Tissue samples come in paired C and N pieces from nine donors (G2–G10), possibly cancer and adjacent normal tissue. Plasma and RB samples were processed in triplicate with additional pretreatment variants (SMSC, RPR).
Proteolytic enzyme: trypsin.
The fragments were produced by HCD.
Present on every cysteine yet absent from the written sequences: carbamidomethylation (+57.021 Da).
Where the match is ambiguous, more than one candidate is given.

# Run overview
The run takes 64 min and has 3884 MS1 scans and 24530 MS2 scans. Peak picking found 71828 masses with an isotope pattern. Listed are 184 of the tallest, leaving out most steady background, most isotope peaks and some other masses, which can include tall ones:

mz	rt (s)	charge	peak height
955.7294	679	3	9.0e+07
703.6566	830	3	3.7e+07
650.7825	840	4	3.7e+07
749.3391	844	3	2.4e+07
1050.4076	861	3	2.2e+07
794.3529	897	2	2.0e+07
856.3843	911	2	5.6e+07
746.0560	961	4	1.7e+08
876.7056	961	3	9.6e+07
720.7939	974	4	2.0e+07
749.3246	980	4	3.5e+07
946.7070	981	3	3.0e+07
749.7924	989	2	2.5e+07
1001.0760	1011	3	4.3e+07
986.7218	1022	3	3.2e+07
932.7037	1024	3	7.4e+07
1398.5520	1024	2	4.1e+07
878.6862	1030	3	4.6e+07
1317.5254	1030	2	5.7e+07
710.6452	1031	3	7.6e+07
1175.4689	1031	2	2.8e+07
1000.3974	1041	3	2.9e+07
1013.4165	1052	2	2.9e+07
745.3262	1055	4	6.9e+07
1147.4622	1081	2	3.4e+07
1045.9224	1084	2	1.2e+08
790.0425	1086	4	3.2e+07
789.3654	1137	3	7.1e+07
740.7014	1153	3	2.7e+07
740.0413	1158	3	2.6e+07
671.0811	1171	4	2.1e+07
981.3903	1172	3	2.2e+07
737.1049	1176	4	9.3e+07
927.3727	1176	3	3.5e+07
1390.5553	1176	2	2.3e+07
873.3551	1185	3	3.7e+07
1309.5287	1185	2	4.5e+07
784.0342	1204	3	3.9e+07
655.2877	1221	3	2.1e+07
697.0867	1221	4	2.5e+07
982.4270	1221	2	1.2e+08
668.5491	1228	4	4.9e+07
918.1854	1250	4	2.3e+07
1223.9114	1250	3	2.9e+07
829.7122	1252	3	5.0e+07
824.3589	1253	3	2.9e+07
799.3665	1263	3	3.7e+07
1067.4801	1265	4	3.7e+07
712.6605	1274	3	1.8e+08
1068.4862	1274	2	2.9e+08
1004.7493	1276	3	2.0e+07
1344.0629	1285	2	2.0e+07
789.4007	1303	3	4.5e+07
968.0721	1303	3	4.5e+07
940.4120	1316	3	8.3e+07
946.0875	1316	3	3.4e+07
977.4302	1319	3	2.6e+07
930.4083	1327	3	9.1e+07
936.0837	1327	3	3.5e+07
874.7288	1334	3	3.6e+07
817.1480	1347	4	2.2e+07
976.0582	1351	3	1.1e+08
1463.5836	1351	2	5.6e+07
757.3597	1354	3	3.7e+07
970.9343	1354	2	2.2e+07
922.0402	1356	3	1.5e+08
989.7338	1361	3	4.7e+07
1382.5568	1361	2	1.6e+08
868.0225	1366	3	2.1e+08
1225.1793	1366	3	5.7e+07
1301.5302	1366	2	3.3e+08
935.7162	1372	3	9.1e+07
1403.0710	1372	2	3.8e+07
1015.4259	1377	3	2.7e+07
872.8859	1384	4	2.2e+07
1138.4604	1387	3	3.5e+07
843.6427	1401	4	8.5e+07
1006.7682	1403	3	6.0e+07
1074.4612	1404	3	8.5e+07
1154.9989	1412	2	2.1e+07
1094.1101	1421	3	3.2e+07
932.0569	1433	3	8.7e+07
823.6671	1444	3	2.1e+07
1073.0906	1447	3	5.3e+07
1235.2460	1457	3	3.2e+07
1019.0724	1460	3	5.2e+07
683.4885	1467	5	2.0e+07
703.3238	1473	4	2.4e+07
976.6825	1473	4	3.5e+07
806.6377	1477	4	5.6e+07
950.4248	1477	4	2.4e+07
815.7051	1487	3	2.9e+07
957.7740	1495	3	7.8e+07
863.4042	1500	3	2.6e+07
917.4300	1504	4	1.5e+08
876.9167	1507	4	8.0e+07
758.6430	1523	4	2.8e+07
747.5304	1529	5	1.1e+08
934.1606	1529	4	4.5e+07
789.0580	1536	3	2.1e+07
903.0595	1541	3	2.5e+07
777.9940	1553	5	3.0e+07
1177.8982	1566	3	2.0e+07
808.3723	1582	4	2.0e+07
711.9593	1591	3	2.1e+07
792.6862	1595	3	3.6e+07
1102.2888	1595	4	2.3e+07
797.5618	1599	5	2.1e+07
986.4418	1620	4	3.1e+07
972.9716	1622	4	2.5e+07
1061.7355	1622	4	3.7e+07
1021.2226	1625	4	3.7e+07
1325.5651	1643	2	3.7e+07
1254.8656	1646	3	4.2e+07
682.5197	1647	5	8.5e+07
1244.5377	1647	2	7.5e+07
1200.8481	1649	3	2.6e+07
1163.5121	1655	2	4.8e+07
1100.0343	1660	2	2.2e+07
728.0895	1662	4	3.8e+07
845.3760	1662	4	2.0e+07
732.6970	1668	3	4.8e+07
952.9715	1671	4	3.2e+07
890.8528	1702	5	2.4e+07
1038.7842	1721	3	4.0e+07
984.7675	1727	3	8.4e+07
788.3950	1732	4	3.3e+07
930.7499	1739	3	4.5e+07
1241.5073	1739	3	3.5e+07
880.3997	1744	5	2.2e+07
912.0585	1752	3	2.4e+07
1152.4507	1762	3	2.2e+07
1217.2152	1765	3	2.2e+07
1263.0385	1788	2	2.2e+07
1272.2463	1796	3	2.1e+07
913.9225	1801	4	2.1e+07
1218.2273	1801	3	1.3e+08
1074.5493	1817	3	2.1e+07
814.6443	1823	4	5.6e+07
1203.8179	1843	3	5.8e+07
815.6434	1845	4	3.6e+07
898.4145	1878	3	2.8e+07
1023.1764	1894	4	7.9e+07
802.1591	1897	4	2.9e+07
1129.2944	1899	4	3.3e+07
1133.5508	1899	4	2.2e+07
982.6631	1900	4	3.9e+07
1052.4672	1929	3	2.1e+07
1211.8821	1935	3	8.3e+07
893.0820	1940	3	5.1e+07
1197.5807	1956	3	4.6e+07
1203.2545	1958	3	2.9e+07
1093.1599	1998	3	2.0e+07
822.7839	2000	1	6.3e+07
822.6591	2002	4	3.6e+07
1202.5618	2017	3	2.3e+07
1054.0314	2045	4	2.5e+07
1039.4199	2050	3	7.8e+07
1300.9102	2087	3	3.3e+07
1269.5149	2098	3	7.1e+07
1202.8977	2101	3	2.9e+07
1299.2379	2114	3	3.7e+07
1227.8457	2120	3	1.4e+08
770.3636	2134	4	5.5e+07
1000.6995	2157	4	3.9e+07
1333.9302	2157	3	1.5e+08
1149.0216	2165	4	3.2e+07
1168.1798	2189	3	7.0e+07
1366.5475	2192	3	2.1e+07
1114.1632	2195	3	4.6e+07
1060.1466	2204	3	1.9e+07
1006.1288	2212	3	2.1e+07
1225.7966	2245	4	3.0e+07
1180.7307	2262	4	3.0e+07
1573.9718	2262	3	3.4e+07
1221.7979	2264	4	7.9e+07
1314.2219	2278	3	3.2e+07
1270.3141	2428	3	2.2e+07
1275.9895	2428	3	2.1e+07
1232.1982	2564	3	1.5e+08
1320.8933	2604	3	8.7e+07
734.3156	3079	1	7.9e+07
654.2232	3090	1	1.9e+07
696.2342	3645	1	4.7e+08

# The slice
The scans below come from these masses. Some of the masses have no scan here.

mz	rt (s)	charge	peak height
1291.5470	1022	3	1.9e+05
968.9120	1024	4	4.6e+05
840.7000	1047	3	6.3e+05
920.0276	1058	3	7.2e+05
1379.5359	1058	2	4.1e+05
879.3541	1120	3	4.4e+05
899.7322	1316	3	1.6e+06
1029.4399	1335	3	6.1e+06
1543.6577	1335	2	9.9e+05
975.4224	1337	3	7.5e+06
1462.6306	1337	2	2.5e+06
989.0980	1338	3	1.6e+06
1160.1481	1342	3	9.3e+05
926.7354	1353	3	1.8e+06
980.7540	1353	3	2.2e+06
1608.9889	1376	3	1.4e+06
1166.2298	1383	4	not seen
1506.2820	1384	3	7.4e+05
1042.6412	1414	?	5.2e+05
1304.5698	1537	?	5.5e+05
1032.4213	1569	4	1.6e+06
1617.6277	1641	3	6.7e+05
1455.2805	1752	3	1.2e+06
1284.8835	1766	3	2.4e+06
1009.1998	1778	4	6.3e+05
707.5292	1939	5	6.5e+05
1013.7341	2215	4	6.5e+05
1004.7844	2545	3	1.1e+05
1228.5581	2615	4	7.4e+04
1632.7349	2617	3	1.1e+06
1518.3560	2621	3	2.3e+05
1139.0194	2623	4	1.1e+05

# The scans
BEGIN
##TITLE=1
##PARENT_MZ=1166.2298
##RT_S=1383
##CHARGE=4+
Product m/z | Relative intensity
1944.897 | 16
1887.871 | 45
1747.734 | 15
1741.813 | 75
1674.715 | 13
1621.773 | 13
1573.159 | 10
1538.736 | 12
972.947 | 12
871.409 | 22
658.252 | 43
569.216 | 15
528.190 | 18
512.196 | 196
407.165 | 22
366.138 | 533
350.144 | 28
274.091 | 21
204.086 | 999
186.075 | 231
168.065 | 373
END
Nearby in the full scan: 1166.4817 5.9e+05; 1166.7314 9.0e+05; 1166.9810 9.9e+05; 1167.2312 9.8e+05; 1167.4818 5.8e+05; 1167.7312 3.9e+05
ID: no reliable match

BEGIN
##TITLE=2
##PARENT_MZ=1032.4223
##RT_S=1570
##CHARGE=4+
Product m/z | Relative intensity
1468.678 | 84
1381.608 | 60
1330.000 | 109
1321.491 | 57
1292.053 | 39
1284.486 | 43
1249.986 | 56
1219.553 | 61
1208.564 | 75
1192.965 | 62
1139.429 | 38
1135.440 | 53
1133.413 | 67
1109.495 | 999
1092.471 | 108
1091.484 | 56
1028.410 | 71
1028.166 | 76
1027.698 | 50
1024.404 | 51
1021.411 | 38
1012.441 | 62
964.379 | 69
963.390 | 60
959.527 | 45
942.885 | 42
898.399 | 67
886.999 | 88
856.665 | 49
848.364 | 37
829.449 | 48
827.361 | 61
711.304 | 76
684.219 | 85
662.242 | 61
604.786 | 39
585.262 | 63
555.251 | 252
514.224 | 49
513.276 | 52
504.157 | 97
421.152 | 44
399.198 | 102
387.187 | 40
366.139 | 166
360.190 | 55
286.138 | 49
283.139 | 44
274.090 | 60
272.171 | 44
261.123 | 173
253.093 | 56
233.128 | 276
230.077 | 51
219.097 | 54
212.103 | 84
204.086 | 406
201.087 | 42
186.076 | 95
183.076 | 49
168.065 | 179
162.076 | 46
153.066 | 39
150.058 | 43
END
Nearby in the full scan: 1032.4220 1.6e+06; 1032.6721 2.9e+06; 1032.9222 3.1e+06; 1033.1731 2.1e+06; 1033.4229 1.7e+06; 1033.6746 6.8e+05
ID: IGDTCDNNQDIDEDGHQN(deam)NLDNCPYVPNANQADHDK
Confidence: 30%
Next best: IGDTCDNNQDIDEDGHQNN(deam)LDNCPYVPNANQADHDK (30%); IGDTCDNNQDIDEDGHQNNLDN(deam)CPYVPNANQADHDK (10%); IGDTCDNNQDIDEDGHQ(deam)NNLDNCPYVPNANQADHDK (5%)
The fragments leave the site open.
What each peak is for the first candidate: y10 = 1109.495, int(PY-CO) = 233.128, y10 2+ = 555.251, int(PY) = 261.123, b23 2+ = 1330.000, y10-NH3 = 1092.471, y3 = 399.198, int(PN) = 212.103, y13 = 1468.678, precursor-NH3 4+ = 1028.166, y11 = 1208.564, precursor-NH3 4+ iso1 = 1028.410, y8 = 898.399, b10 = 1133.413, y5 = 585.262, b21 2+ = 1192.965, y9 = 1012.441, b6 = 662.242, y7 = 827.361, b23-NH3 2+ = 1321.491, y10-H2O = 1091.484, int(DH) = 253.093, b22 2+ = 1249.986, int(PYV) = 360.190, b20 2+ = 1135.440, int(DN) = 230.077, y4 = 514.224, b3 = 286.138, int(CPY) = 421.152, int(PNA) = 283.139, b4 = 387.187, y11 2+ = 604.786

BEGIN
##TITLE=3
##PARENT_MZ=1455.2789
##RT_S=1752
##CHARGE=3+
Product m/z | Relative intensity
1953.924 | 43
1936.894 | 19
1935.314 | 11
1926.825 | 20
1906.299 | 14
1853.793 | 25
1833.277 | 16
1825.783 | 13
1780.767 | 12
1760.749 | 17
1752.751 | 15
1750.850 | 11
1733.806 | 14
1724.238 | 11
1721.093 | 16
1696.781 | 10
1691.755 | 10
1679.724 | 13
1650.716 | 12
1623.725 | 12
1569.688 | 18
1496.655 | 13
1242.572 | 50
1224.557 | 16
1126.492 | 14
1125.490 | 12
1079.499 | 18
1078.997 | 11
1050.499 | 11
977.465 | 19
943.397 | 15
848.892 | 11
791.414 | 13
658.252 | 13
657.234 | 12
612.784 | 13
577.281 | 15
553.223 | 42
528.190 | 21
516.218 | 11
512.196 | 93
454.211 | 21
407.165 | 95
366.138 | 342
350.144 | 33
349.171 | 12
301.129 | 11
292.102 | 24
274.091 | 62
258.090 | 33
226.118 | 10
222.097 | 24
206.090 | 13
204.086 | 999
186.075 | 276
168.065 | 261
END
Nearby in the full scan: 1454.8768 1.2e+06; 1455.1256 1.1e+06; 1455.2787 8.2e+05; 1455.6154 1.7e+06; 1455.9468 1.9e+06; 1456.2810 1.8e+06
ID: QDTPQYNLTIEVSDK, glycosylated (about 2612 Da of glycan, composition uncertain), taking the precursor as the M+1 isotope peak
Confidence: 90%
Next best: n/a
What each peak is: HexNAc oxonium = 204.086, HexHexNAc oxonium = 366.138, HexNAc-H2O oxonium = 186.075, HexNAc-2H2O oxonium = 168.065, HexHexNAcFuc oxonium = 512.196, NeuAc-H2O oxonium = 274.091, Y1 = 1953.924, b5-NH3 = 553.223, NeuAc oxonium = 292.102, Hex2HexNAc oxonium = 528.190, Y1 2+ = 977.465, Y2 2+ iso1 = 1079.499, b8-NH3 = 943.397, y5 = 577.281, y7 = 791.414, y3 = 349.171, HexHexNAcNeuAc oxonium = 657.234, Y0 = 1750.850, Y1+Fuc 2+ = 1050.499, Y2 2+ = 1078.997, int(PQ) = 226.118

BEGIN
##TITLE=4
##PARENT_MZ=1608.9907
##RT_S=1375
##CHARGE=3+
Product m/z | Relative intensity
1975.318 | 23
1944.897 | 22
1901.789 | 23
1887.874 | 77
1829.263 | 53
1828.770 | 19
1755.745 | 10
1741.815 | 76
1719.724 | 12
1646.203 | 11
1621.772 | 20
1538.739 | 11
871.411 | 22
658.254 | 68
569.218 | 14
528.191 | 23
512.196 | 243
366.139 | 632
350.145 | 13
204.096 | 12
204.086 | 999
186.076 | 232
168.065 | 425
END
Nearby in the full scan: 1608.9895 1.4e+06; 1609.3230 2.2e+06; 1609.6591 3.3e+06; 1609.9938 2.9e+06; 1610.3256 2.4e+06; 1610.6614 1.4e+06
ID: unassigned

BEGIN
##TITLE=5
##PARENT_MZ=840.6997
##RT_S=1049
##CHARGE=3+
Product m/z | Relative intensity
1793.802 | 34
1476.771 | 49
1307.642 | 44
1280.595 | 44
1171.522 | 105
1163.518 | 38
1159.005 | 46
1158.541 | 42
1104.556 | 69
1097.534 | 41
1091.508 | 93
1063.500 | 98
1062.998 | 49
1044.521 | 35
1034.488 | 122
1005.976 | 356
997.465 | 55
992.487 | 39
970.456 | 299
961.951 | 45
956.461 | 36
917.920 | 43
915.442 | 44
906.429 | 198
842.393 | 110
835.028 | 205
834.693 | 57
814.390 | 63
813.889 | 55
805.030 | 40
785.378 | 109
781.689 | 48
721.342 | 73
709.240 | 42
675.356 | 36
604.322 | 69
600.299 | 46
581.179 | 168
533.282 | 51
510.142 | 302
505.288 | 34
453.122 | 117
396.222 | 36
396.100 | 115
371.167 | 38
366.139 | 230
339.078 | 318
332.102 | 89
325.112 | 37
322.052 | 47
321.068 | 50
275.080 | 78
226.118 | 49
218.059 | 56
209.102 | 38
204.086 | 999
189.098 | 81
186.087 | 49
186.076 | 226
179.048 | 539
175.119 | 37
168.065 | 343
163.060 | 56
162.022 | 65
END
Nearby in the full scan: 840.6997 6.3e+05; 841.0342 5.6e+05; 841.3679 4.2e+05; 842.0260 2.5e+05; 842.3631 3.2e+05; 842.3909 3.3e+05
ID: IGPQHAATNATHAGNQGGQQAGGGCC
Confidence: 99%
Next best: n/a
What each peak is: y1 = 179.048, b21 2+ = 1005.976, y2 = 339.078, y5 = 510.142, b20 2+ = 970.456, precursor-NH3 3+ = 835.028, b19 2+ = 906.429, y6 = 581.179, b22 2+ = 1034.488, y4 = 453.122, y3 = 396.100, b18 2+ = 842.393, b16 2+ = 785.378, b25 2+ = 1171.522, b23 2+ iso1 = 1063.500, b24 2+ = 1091.508, int(GGGC) = 332.102, int(GGC) = 275.080, b15 2+ = 721.342, b6 = 604.322, b17 2+ iso1 = 814.390, precursor-H2O 3+ = 834.693, int(GC) = 218.059, b17 2+ = 813.889, b21-NH3 2+ = 997.465, b5 = 533.282, y2-H2O = 321.068, b23 2+ = 1062.998, int(PQ) = 226.118, int(NA) = 186.087, b12 2+ = 600.299, b20-NH3 2+ = 961.951, y7 = 709.240, int(AGNQ) = 371.167, int(HA) = 209.102, b7 = 675.356, b4 = 396.222, b11-H2O = 1044.521, a5 = 505.288

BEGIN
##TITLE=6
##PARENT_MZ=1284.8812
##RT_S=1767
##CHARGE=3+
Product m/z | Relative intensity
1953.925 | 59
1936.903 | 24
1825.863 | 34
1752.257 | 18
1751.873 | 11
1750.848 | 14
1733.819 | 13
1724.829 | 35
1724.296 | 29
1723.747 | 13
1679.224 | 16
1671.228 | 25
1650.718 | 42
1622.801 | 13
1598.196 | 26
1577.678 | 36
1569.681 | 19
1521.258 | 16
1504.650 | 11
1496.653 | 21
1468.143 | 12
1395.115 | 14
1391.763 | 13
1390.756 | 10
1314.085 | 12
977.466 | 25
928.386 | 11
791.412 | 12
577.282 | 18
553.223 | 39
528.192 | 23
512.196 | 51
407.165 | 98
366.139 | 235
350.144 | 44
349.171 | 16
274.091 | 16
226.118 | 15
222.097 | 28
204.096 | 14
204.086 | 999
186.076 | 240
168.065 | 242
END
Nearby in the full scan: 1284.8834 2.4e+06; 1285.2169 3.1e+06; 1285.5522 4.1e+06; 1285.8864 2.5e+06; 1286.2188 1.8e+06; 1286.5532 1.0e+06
ID: QDTPQYNLTIEVSDK, glycosylated (about 2102 Da of glycan, composition uncertain)
Confidence: 90%
Next best: n/a
What each peak is: HexNAc oxonium = 204.086, HexNAc-2H2O oxonium = 168.065, HexNAc-H2O oxonium = 186.076, HexHexNAc oxonium = 366.139, Y1 = 1953.925, HexHexNAcFuc oxonium = 512.196, b5-NH3 = 553.223, Y1 2+ = 977.466, Hex2HexNAc oxonium = 528.192, y5 = 577.282, y3 = 349.171, int(PQ) = 226.118, Y0 = 1750.848, y14 = 1622.801, y7 = 791.412

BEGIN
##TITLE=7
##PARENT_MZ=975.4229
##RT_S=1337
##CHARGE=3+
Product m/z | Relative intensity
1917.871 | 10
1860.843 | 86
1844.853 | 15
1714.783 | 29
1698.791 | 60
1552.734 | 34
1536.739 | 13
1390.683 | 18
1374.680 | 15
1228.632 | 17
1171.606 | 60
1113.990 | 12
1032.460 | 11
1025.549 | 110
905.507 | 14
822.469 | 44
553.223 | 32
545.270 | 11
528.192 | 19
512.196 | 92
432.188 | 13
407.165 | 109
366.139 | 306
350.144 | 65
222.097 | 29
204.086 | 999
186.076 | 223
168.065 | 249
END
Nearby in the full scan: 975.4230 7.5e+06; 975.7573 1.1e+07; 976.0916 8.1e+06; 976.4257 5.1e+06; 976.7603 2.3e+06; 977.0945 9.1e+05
ID: not identified

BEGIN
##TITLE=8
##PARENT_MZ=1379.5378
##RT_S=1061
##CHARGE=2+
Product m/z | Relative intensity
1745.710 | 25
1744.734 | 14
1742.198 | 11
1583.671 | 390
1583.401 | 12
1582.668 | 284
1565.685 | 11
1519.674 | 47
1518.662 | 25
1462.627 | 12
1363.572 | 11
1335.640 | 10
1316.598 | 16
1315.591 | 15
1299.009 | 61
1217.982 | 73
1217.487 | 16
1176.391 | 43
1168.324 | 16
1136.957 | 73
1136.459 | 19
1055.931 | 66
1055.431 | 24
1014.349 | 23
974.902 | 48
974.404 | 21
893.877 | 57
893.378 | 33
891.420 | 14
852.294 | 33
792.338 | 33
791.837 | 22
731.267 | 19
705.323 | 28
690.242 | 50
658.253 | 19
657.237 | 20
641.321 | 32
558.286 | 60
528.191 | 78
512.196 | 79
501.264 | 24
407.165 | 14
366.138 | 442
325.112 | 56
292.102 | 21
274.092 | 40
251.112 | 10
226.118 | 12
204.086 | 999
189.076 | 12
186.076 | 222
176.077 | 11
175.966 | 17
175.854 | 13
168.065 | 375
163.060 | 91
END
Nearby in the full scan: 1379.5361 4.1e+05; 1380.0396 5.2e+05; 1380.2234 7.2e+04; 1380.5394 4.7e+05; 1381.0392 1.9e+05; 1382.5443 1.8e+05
ID: DVNCSVM(ox)GPQEK with an N-glycan of about 1378 Da, composition not settled
Confidence: 90%
Next best: n/a
What each peak is: HexNAc oxonium = 204.086, HexHexNAc oxonium = 366.138, Y1 iso1 = 1583.671, HexNAc-2H2O oxonium = 168.065, Y1 = 1582.668, HexNAc-H2O oxonium = 186.076, Hex2HexNAc oxonium = 528.191, y5 = 558.286, Y2 2+ iso1 = 893.877, Y3 2+ iso1 = 974.902, Y1 2+ iso1 = 792.338, Y2 2+ = 893.378, y6-CH4SO = 641.321, y6 = 705.323, y4 = 501.264, Y4 2+ = 1055.431, Y1 2+ = 791.837, Y3 2+ = 974.404, Y5 2+ = 1136.459, b6-NH3 = 658.253, y8 = 891.420, int(PQ) = 226.118

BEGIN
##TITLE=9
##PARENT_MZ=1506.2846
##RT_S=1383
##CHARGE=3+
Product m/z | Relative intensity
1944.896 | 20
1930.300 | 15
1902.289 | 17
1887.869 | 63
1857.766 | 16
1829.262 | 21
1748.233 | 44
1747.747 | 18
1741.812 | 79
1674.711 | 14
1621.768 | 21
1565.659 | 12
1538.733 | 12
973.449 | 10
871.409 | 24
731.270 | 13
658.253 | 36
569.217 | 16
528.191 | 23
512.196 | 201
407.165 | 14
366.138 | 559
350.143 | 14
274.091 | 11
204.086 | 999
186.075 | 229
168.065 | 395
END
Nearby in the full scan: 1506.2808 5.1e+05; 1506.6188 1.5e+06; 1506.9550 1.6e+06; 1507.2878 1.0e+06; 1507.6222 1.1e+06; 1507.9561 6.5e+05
ID: unknown

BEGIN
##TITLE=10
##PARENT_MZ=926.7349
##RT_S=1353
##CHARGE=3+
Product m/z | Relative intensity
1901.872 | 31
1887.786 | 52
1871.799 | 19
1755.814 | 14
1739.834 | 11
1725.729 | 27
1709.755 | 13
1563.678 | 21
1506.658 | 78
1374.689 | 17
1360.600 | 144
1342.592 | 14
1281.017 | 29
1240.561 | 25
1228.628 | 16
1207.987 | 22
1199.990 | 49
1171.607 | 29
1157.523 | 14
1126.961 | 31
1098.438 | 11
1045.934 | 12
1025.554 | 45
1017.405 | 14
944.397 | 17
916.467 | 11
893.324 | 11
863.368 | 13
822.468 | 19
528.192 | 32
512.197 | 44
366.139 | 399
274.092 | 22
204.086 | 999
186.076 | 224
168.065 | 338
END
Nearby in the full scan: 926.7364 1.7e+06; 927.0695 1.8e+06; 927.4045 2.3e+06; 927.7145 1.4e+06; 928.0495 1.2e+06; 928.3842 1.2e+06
ID: none found

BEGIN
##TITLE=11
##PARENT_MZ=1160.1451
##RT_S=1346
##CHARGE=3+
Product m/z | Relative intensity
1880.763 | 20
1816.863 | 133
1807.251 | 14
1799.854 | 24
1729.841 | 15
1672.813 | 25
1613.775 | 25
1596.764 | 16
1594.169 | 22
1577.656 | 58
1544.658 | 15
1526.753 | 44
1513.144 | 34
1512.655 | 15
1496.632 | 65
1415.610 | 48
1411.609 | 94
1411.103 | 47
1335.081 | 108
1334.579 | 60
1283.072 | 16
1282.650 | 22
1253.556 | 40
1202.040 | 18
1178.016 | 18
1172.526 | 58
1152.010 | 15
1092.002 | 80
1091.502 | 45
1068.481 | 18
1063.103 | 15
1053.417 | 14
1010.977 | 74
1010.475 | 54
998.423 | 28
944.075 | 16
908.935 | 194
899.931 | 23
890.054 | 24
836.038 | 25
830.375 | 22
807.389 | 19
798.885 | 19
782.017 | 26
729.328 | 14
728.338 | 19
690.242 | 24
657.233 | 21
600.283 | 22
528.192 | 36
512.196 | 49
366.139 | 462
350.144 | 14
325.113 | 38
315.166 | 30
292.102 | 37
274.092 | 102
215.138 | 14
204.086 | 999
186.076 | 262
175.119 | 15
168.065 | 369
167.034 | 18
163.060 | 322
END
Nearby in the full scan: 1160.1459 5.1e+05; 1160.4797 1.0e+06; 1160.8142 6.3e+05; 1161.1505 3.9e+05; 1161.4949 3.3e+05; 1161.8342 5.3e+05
ID: EINSLNLTESHNSR with an N-glycan of about 1865 Da, composition not settled
Confidence: 90%
Next best: n/a
What each peak is: HexNAc oxonium = 204.086, HexHexNAc oxonium = 366.139, HexNAc-2H2O oxonium = 168.065, HexNAc-H2O oxonium = 186.076, Y1 2+ = 908.935, Y1 = 1816.863, Y3 2+ iso1 = 1092.002, Y2 2+ iso1 = 1010.977, Y4 2+ = 1172.526, Y2 2+ = 1010.475, Y3 2+ = 1091.502, Y5 2+ = 1253.556, Hex2HexNAc oxonium = 528.192, int(INS) = 315.166, Y4 3+ = 782.017, Y0 = 1613.775, Y5 3+ = 836.038, y5 = 600.283, y7 = 830.375, Y0 2+ = 807.389, y1 = 175.119, a2 = 215.138, y6 = 729.328

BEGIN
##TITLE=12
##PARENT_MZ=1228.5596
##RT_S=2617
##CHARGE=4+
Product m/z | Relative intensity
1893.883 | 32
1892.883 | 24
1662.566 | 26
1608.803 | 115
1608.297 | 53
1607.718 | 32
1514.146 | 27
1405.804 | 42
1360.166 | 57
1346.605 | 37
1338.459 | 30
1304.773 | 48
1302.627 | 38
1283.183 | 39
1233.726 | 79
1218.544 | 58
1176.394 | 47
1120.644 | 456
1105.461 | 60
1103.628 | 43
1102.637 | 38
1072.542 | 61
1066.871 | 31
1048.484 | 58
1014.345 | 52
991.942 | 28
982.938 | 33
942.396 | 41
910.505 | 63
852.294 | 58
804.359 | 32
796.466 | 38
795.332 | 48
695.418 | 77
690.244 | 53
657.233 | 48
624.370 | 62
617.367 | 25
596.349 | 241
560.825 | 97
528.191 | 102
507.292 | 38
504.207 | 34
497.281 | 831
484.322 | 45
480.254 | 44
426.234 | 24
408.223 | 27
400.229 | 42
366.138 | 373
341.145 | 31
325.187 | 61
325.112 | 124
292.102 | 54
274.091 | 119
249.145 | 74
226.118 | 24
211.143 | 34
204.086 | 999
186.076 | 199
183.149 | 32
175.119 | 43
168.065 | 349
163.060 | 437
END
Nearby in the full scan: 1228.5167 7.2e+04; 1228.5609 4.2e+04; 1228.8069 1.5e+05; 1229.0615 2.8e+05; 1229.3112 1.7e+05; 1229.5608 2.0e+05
ID: no confident match

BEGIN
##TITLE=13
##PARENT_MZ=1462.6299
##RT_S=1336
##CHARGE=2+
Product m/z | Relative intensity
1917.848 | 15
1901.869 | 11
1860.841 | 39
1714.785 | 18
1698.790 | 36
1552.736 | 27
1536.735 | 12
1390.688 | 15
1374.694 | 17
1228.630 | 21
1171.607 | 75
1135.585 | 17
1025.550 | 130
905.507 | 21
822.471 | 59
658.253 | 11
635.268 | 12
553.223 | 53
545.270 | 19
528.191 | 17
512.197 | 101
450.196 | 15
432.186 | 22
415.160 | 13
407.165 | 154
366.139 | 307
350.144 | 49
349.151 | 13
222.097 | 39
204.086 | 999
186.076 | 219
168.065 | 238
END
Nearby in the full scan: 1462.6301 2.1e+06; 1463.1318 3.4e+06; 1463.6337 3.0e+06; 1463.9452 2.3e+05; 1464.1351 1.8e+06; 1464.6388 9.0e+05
ID: ANYTILK with an N-glycan of about 2102 Da, composition not settled
Confidence: 90%
Next best: n/a
What each peak is: HexNAc oxonium = 204.086, HexHexNAc oxonium = 366.139, HexNAc-2H2O oxonium = 168.065, HexNAc-H2O oxonium = 186.076, Y1 = 1025.550, HexHexNAcFuc oxonium = 512.197, Y1+Fuc = 1171.607, Y0 = 822.471, Y4 = 1552.736, b4-H2O = 432.186, Y2 = 1228.630, b5-H2O = 545.270, Y5 = 1714.785, Hex2HexNAc oxonium = 528.191, Y2+Fuc = 1374.694, Y3 = 1390.688, b4 = 450.196, b3 = 349.151

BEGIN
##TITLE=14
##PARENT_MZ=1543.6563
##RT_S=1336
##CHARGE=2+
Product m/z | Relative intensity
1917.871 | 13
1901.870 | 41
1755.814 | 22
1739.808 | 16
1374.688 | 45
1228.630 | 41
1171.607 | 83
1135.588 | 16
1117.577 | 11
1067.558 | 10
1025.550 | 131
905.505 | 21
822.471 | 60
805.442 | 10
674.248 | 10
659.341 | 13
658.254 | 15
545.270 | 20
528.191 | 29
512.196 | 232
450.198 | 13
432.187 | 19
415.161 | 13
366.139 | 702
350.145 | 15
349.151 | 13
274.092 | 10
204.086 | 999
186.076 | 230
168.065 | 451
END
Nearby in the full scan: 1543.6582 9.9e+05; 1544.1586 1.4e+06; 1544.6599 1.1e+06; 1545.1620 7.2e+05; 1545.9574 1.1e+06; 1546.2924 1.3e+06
ID: ANYTILK plus an N-glycan near 2264 Da; its composition is open
Confidence: 90%
Next best: n/a
What each peak is: HexNAc oxonium = 204.086, HexHexNAc oxonium = 366.139, HexNAc-2H2O oxonium = 168.065, HexHexNAcFuc oxonium = 512.196, HexNAc-H2O oxonium = 186.076, Y1 = 1025.550, Y1+Fuc = 1171.607, Y0 = 822.471, Y2+Fuc = 1374.688, Y2 = 1228.630, Hex2HexNAc oxonium = 528.191, b5-H2O = 545.270, b4-H2O = 432.187, b3 = 349.151, b6-NH3 = 659.341, b4 = 450.198

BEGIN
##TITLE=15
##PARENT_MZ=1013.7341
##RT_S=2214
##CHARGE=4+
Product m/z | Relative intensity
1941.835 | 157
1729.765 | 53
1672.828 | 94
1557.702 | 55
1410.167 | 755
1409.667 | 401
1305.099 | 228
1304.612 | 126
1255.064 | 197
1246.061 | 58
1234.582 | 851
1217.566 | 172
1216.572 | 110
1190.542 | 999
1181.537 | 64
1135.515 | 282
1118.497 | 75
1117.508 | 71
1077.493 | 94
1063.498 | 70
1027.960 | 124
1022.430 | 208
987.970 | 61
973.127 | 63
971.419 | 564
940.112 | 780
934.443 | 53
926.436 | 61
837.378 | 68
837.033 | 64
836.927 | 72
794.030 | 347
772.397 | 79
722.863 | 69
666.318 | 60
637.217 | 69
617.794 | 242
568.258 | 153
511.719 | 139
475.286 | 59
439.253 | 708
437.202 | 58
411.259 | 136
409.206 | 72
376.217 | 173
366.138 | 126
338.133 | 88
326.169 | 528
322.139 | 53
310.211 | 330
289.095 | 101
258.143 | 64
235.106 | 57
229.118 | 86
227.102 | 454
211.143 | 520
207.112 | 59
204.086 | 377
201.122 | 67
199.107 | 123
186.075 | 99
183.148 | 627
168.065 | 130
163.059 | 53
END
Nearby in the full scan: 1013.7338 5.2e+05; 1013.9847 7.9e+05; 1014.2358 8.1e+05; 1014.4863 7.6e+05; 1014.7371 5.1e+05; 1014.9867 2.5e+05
ID: ADINAVNEHGNVPLHYACFWGQDQVAESGQRRWAR
Confidence: 60%
Next best: n/a
What each peak is: b12 = 1234.582, y23 3+ = 940.112, y23 2+ iso1 = 1410.167, y23 2+ = 1409.667, int(VPL) = 310.211, b11 = 1135.515, b12 2+ = 617.794, b23 2+ = 1305.099, b12-NH3 = 1217.566, b11 2+ = 568.258, y21 2+ = 1304.612, b12-H2O = 1216.572, b11-NH3 = 1118.497, b11-H2O = 1117.508, b14 2+ = 722.863, y24 3+ = 973.127, b13 2+ = 666.318

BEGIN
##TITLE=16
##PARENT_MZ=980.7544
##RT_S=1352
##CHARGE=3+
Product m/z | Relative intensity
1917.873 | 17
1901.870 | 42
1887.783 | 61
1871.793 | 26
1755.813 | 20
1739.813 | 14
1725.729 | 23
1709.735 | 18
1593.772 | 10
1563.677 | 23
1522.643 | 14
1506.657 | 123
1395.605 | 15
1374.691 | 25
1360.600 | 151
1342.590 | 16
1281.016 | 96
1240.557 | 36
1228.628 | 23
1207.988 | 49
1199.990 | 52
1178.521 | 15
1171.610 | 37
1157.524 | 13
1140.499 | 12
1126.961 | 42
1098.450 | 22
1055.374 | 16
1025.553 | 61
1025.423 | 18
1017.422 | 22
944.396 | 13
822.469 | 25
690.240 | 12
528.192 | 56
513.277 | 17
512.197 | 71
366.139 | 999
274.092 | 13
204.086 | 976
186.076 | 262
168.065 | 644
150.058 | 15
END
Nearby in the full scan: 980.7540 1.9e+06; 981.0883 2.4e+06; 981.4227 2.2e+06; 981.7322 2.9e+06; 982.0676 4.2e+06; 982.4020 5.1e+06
ID: no peptide assigned

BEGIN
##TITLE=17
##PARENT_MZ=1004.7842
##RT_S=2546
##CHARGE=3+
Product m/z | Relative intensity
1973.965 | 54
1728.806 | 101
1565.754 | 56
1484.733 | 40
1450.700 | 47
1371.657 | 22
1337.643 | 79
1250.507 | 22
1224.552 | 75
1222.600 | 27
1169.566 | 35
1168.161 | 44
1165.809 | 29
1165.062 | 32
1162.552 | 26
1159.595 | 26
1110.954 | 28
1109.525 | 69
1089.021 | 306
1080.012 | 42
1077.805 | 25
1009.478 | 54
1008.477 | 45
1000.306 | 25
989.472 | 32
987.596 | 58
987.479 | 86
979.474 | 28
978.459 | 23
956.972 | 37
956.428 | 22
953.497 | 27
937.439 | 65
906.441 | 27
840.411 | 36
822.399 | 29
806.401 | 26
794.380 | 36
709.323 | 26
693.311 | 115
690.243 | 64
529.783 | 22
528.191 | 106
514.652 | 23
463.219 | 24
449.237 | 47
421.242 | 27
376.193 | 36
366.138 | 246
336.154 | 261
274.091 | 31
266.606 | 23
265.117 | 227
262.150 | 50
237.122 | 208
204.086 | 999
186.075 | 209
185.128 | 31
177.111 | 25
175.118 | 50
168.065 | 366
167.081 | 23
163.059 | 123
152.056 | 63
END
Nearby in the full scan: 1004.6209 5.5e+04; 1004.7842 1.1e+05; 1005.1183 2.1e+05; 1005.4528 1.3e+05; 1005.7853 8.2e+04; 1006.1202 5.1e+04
ID: TYAIYDLLDTAMINNSR, glycosylated (about 1038 Da of glycan, composition uncertain)
Confidence: 90%
Next best: n/a
What each peak is: HexNAc oxonium = 204.086, HexNAc-2H2O oxonium = 168.065, Y1 2+ = 1089.021, b3 = 336.154, HexHexNAc oxonium = 366.138, b2 = 265.117, HexNAc-H2O oxonium = 186.075, a2 = 237.122, Hex2HexNAc oxonium = 528.191, Y0 2+ = 987.479, Y0 = 1973.965, y2 = 262.150, y1 = 175.118, b4 = 449.237, b13 = 1484.733, y3 = 376.193, b7 = 840.411, b10 = 1169.566, int(AI) = 185.128, b7-H2O = 822.399, y8 = 906.441, a4 = 421.242, b11-H2O = 1222.600, b8 = 953.497, b6-H2O = 709.323, int(AIYD) = 463.219, b12 = 1371.657

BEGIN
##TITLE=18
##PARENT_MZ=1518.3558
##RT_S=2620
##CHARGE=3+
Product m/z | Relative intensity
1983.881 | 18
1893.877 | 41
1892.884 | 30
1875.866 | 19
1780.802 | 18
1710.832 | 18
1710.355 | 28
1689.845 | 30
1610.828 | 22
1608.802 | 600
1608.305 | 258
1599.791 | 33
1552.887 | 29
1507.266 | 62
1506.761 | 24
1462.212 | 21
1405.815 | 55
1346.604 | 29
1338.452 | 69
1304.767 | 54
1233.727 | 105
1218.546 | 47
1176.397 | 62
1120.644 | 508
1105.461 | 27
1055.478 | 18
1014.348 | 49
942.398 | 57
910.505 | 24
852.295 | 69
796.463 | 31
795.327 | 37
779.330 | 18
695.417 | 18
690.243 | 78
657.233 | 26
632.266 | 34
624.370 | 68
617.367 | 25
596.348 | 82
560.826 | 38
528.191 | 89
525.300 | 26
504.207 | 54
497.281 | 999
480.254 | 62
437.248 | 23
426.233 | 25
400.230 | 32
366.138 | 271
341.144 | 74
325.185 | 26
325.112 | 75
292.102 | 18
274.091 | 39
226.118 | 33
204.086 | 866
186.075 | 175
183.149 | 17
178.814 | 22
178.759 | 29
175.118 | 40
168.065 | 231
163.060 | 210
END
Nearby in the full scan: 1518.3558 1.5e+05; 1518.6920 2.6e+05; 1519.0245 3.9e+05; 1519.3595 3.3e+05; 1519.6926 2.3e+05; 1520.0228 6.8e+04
ID: YPQDYQFYIQNFTALPLNTVVPPQR carrying about 1541 Da of N-glycan of unsettled composition
Confidence: 90%
Next best: n/a
What each peak is: y4 = 497.281, HexNAc oxonium = 204.086, Y1 2+ iso1 = 1608.802, y10 = 1120.644, HexHexNAc oxonium = 366.138, Y1 2+ = 1608.305, HexNAc-2H2O oxonium = 168.065, HexNAc-H2O oxonium = 186.075, y11 = 1233.727, Hex2HexNAc oxonium = 528.191, y5 = 596.348, int(PQD) = 341.144, int(PLNTVV) = 624.370, Y0 2+ iso1 = 1507.266, y4-NH3 = 480.254, b7 = 942.398, y13 = 1405.815, y12 = 1304.767, b4 = 504.207, b9 = 1218.546, b15 iso1 = 1893.877, y1 = 175.118, y10 2+ = 560.826, b6 = 795.327, int(PQDYQ) = 632.266, int(PQ) = 226.118, y3 = 400.230, y7 = 796.463, b15 = 1892.884, b10 = 1346.604, y14 = 1552.887, b8 = 1105.461, int(PLN) = 325.185, int(PLNTV) = 525.300, y11 2+ = 617.367, int(PLNT) = 426.233, Y0 2+ = 1506.761, y8 = 910.505, b15-NH3 = 1875.866, y6 = 695.417, int(PQDYQF) = 779.330

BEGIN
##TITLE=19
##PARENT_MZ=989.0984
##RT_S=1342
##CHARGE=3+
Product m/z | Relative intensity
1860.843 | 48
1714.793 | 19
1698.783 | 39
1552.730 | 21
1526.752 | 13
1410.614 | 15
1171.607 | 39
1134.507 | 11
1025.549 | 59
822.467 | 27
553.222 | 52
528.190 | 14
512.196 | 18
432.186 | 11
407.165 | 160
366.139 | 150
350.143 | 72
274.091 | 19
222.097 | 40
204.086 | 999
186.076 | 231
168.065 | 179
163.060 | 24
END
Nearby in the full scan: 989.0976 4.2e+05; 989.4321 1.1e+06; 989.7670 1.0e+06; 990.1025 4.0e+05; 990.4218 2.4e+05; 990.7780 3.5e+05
ID: unassigned

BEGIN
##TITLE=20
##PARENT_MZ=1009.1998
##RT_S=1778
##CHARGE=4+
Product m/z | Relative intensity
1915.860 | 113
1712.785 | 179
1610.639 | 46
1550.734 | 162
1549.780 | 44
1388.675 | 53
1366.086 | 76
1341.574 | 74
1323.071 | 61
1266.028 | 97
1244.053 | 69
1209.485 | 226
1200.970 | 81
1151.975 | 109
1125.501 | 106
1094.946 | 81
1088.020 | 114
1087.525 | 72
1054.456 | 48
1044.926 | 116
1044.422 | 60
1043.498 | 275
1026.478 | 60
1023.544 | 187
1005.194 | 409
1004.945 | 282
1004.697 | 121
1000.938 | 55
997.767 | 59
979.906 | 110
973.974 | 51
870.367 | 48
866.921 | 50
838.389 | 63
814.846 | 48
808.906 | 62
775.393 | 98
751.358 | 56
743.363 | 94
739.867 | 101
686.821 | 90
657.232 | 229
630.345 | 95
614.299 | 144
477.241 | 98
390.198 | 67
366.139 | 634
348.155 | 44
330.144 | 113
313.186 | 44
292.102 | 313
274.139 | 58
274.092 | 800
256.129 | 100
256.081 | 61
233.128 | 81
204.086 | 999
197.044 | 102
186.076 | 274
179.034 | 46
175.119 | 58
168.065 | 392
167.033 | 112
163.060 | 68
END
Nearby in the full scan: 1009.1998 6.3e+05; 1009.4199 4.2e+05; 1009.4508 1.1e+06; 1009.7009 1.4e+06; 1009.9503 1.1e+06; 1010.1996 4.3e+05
ID: SSVLKDPDSNPYSLLDNTESDQTADTDASESHHSTNR
Confidence: 99%
Next best: n/a
What each peak is: precursor-NH3 4+ iso1 = 1005.194, precursor-NH3 4+ = 1004.945, b10 = 1043.498, y22 2+ = 1209.485, y5 = 614.299, precursor-H2O 4+ = 1004.697, y19 2+ iso1 = 1044.926, int(PYS-H2O) = 330.144, y18 2+ = 979.906, y21 2+ = 1151.975, y10 = 1125.501, b3-H2O = 256.129, y4 = 477.241, y23 2+ = 1266.028, b6 = 630.345, b14-H2O 2+ = 743.363, b13-H2O 2+ = 686.821, y20 2+ = 1094.946, y22-NH3 2+ = 1200.970, y25 2+ = 1366.086, y12 = 1341.574, y7 = 838.389, b15 2+ = 808.906, y19 2+ = 1044.422, b10-NH3 = 1026.478, y27 3+ = 997.767, b3 = 274.139, y1 = 175.119, y6 = 751.358, b18 2+ = 973.974, y15 2+ = 814.846, y16-NH3 2+ = 870.367, y9 = 1054.456, int(PYS) = 348.155

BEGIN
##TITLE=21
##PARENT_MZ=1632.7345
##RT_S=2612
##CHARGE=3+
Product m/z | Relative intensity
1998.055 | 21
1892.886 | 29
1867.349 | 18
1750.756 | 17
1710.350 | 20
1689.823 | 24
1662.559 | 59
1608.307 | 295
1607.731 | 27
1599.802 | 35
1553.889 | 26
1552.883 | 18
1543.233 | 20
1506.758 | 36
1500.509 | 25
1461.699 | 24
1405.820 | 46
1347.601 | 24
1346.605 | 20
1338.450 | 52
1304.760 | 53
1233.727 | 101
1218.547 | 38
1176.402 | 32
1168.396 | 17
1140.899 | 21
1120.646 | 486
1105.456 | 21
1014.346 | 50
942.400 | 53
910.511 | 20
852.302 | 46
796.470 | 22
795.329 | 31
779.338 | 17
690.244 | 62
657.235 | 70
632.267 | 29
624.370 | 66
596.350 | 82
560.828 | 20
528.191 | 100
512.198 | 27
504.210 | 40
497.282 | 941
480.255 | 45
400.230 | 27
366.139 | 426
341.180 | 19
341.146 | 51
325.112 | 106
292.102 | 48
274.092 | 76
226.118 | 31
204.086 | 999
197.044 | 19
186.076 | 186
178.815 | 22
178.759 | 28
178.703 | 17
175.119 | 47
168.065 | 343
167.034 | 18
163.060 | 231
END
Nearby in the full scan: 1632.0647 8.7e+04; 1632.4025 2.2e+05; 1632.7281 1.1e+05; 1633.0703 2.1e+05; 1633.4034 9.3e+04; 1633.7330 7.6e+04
ID: YPQDYQFYIQNFTALPLNTVVPPQR carrying about 1882 Da of N-glycan of unsettled composition, taking the precursor as the M+2 isotope peak
Confidence: 90%
Next best: n/a
What each peak is: HexNAc oxonium = 204.086, y4 = 497.282, y10 = 1120.646, HexHexNAc oxonium = 366.139, HexNAc-2H2O oxonium = 168.065, Y1 2+ = 1608.307, HexNAc-H2O oxonium = 186.076, y11 = 1233.727, Hex2HexNAc oxonium = 528.191, y5 = 596.350, NeuAc-H2O oxonium = 274.092, HexHexNAcNeuAc oxonium = 657.235, int(PLNTVV) = 624.370, y12 = 1304.760, b7 = 942.400, int(PQD) = 341.146, NeuAc oxonium = 292.102, y1 = 175.119, y13 = 1405.820, y4-NH3 = 480.255, b4 = 504.210, b9 = 1218.547, Y0 2+ = 1506.758, int(PQ) = 226.118, b6 = 795.329, b15 = 1892.886, int(PQDYQ) = 632.267, b12 = 1607.731, y3 = 400.230, HexHexNAcFuc oxonium = 512.198, y14 iso1 = 1553.889, b10 iso1 = 1347.601, y7 = 796.470, b8 = 1105.456, y10 2+ = 560.828, y8 = 910.511, b10 = 1346.605, y14 = 1552.883, int(PQDYQF) = 779.338

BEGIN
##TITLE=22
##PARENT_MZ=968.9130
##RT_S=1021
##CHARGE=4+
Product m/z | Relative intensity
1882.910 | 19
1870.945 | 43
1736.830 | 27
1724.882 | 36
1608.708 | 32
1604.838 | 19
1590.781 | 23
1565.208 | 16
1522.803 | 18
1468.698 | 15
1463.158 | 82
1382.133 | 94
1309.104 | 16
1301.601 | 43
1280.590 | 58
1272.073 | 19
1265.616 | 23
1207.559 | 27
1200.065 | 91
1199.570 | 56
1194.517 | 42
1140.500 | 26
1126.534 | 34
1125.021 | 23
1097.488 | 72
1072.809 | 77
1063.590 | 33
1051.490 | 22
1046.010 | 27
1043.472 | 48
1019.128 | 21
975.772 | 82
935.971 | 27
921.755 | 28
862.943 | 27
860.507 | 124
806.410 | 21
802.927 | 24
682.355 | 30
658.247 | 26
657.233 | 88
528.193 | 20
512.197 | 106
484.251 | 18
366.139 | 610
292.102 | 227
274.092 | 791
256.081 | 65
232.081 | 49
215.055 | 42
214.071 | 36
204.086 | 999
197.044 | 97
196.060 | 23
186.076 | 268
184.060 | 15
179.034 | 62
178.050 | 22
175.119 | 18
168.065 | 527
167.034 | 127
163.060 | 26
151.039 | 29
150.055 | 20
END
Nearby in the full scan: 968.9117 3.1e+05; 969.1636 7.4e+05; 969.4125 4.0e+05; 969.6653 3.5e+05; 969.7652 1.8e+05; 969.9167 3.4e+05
ID: KKPN(HexNAc4Hex5Fuc1NeuAc2)ATAEPTPPDR
Confidence: 90%
Next best: n/a
What each peak is: HexNAc oxonium = 204.086, NeuAc-H2O oxonium = 274.092, HexHexNAc oxonium = 366.139, HexNAc-2H2O oxonium = 168.065, HexNAc-H2O oxonium = 186.076, NeuAc oxonium = 292.102, HexHexNAcFuc oxonium = 512.197, HexHexNAcNeuAc oxonium = 657.233, Y1+Fuc = 1870.945, Y1 = 1724.882, Y4 2+ = 1126.534, y6 = 682.355, Y1 2+ = 862.943, Y1+Fuc 2+ = 935.971, Y5 2+ = 1207.559, y12 = 1265.616, Hex2HexNAc oxonium = 528.193, y1 = 175.119, y4 = 484.251

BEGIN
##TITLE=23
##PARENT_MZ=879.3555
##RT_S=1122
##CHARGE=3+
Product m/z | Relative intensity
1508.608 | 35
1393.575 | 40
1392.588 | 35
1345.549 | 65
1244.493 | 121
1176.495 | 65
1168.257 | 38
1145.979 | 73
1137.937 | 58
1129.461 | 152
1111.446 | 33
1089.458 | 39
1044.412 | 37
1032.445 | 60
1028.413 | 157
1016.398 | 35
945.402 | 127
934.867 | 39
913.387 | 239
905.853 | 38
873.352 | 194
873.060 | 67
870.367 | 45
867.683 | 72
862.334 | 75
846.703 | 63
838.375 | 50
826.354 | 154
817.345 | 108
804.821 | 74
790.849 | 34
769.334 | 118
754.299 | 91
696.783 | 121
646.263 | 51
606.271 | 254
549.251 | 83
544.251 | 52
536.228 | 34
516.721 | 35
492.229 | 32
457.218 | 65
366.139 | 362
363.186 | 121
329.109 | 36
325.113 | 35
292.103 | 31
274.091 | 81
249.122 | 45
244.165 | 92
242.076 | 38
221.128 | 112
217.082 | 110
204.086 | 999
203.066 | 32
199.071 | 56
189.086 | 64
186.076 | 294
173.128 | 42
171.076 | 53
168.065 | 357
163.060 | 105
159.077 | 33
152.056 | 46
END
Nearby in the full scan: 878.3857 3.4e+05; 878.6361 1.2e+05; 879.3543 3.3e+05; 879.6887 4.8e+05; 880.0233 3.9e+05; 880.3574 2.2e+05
ID: TFAHSSGEQSGSDTDTDSGYGGESEK
Confidence: 99%
Next best: n/a
What each peak is: y6 = 606.271, y9 = 913.387, precursor-H2O 3+ = 873.352, y10 = 1028.413, y8 = 826.354, y11 = 1129.461, b9 = 945.402, y12 = 1244.493, y3 = 363.186, b14 2+ = 696.783, y7 = 769.334, a2 = 221.128, int(DT) = 217.082, b8 = 817.345, b15 2+ = 754.299, y5 = 549.251, b17 2+ = 862.334, b16 2+ = 804.821, b4 = 457.218, b12 = 1176.495, int(DT-CO) = 189.086, b10 = 1032.445, int(DT-H2O) = 199.071, b5 = 544.251, b13 2+ = 646.263, b2 = 249.122, b11 = 1089.458, b18 2+ = 905.853, b21 2+ = 1044.412, b10 2+ = 516.721, b11-H2O 2+ = 536.228, y11-H2O = 1111.446, int(SD) = 203.066, y4 = 492.229

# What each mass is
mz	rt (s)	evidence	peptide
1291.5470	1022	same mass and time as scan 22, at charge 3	KKPN(HexNAc4Hex5Fuc1NeuAc2)ATAEPTPPDR
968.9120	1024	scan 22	KKPN(HexNAc4Hex5Fuc1NeuAc2)ATAEPTPPDR
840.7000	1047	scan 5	IGPQHAATNATHAGNQGGQQAGGGCC
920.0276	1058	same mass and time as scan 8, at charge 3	DVNCSVM(ox)GPQEK, glycosylated (about 1378 Da of glycan, composition uncertain)
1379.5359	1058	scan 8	DVNCSVM(ox)GPQEK carrying about 1378 Da of N-glycan of unsettled composition
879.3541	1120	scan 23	TFAHSSGEQSGSDTDTDSGYGGESEK
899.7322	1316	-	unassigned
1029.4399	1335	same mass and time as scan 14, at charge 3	ANYTILK with an N-glycan of about 2264 Da, composition not settled
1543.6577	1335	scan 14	ANYTILK with an N-glycan of about 2264 Da, composition not settled
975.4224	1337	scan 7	unassigned
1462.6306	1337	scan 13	ANYTILK plus an N-glycan near 2102 Da; its composition is open
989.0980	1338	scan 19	unassigned
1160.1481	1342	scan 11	EINSLNLTESHNSR, glycosylated (about 1865 Da of glycan, composition uncertain)
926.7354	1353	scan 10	unassigned
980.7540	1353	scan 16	unassigned
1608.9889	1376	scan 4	unassigned
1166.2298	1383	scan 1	unassigned
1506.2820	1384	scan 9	unassigned
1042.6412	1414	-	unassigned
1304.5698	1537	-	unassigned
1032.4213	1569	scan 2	IGDTCDNNQDIDEDGHQN(deam)NLDNCPYVPNANQADHDK (only a guess)
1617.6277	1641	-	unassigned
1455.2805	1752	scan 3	QDTPQYNLTIEVSDK carrying about 2612 Da of N-glycan of unsettled composition, taking the precursor as the M+1 isotope peak
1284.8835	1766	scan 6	QDTPQYNLTIEVSDK with an N-glycan of about 2102 Da, composition not settled
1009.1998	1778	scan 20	SSVLKDPDSNPYSLLDNTESDQTADTDASESHHSTNR
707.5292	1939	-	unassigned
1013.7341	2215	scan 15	ADINAVNEHGNVPLHYACFWGQDQVAESGQRRWAR (uncertain)
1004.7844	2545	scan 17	TYAIYDLLDTAMINNSR plus an N-glycan near 1038 Da; its composition is open
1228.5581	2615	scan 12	unassigned
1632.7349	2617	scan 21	YPQDYQFYIQNFTALPLNTVVPPQR carrying about 1882 Da of N-glycan of unsettled composition, taking the precursor as the M+2 isotope peak
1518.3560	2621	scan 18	YPQDYQFYIQNFTALPLNTVVPPQR plus an N-glycan near 1541 Da; its composition is open
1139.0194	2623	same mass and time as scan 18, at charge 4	YPQDYQFYIQNFTALPLNTVVPPQR, glycosylated (about 1541 Da of glycan, composition uncertain)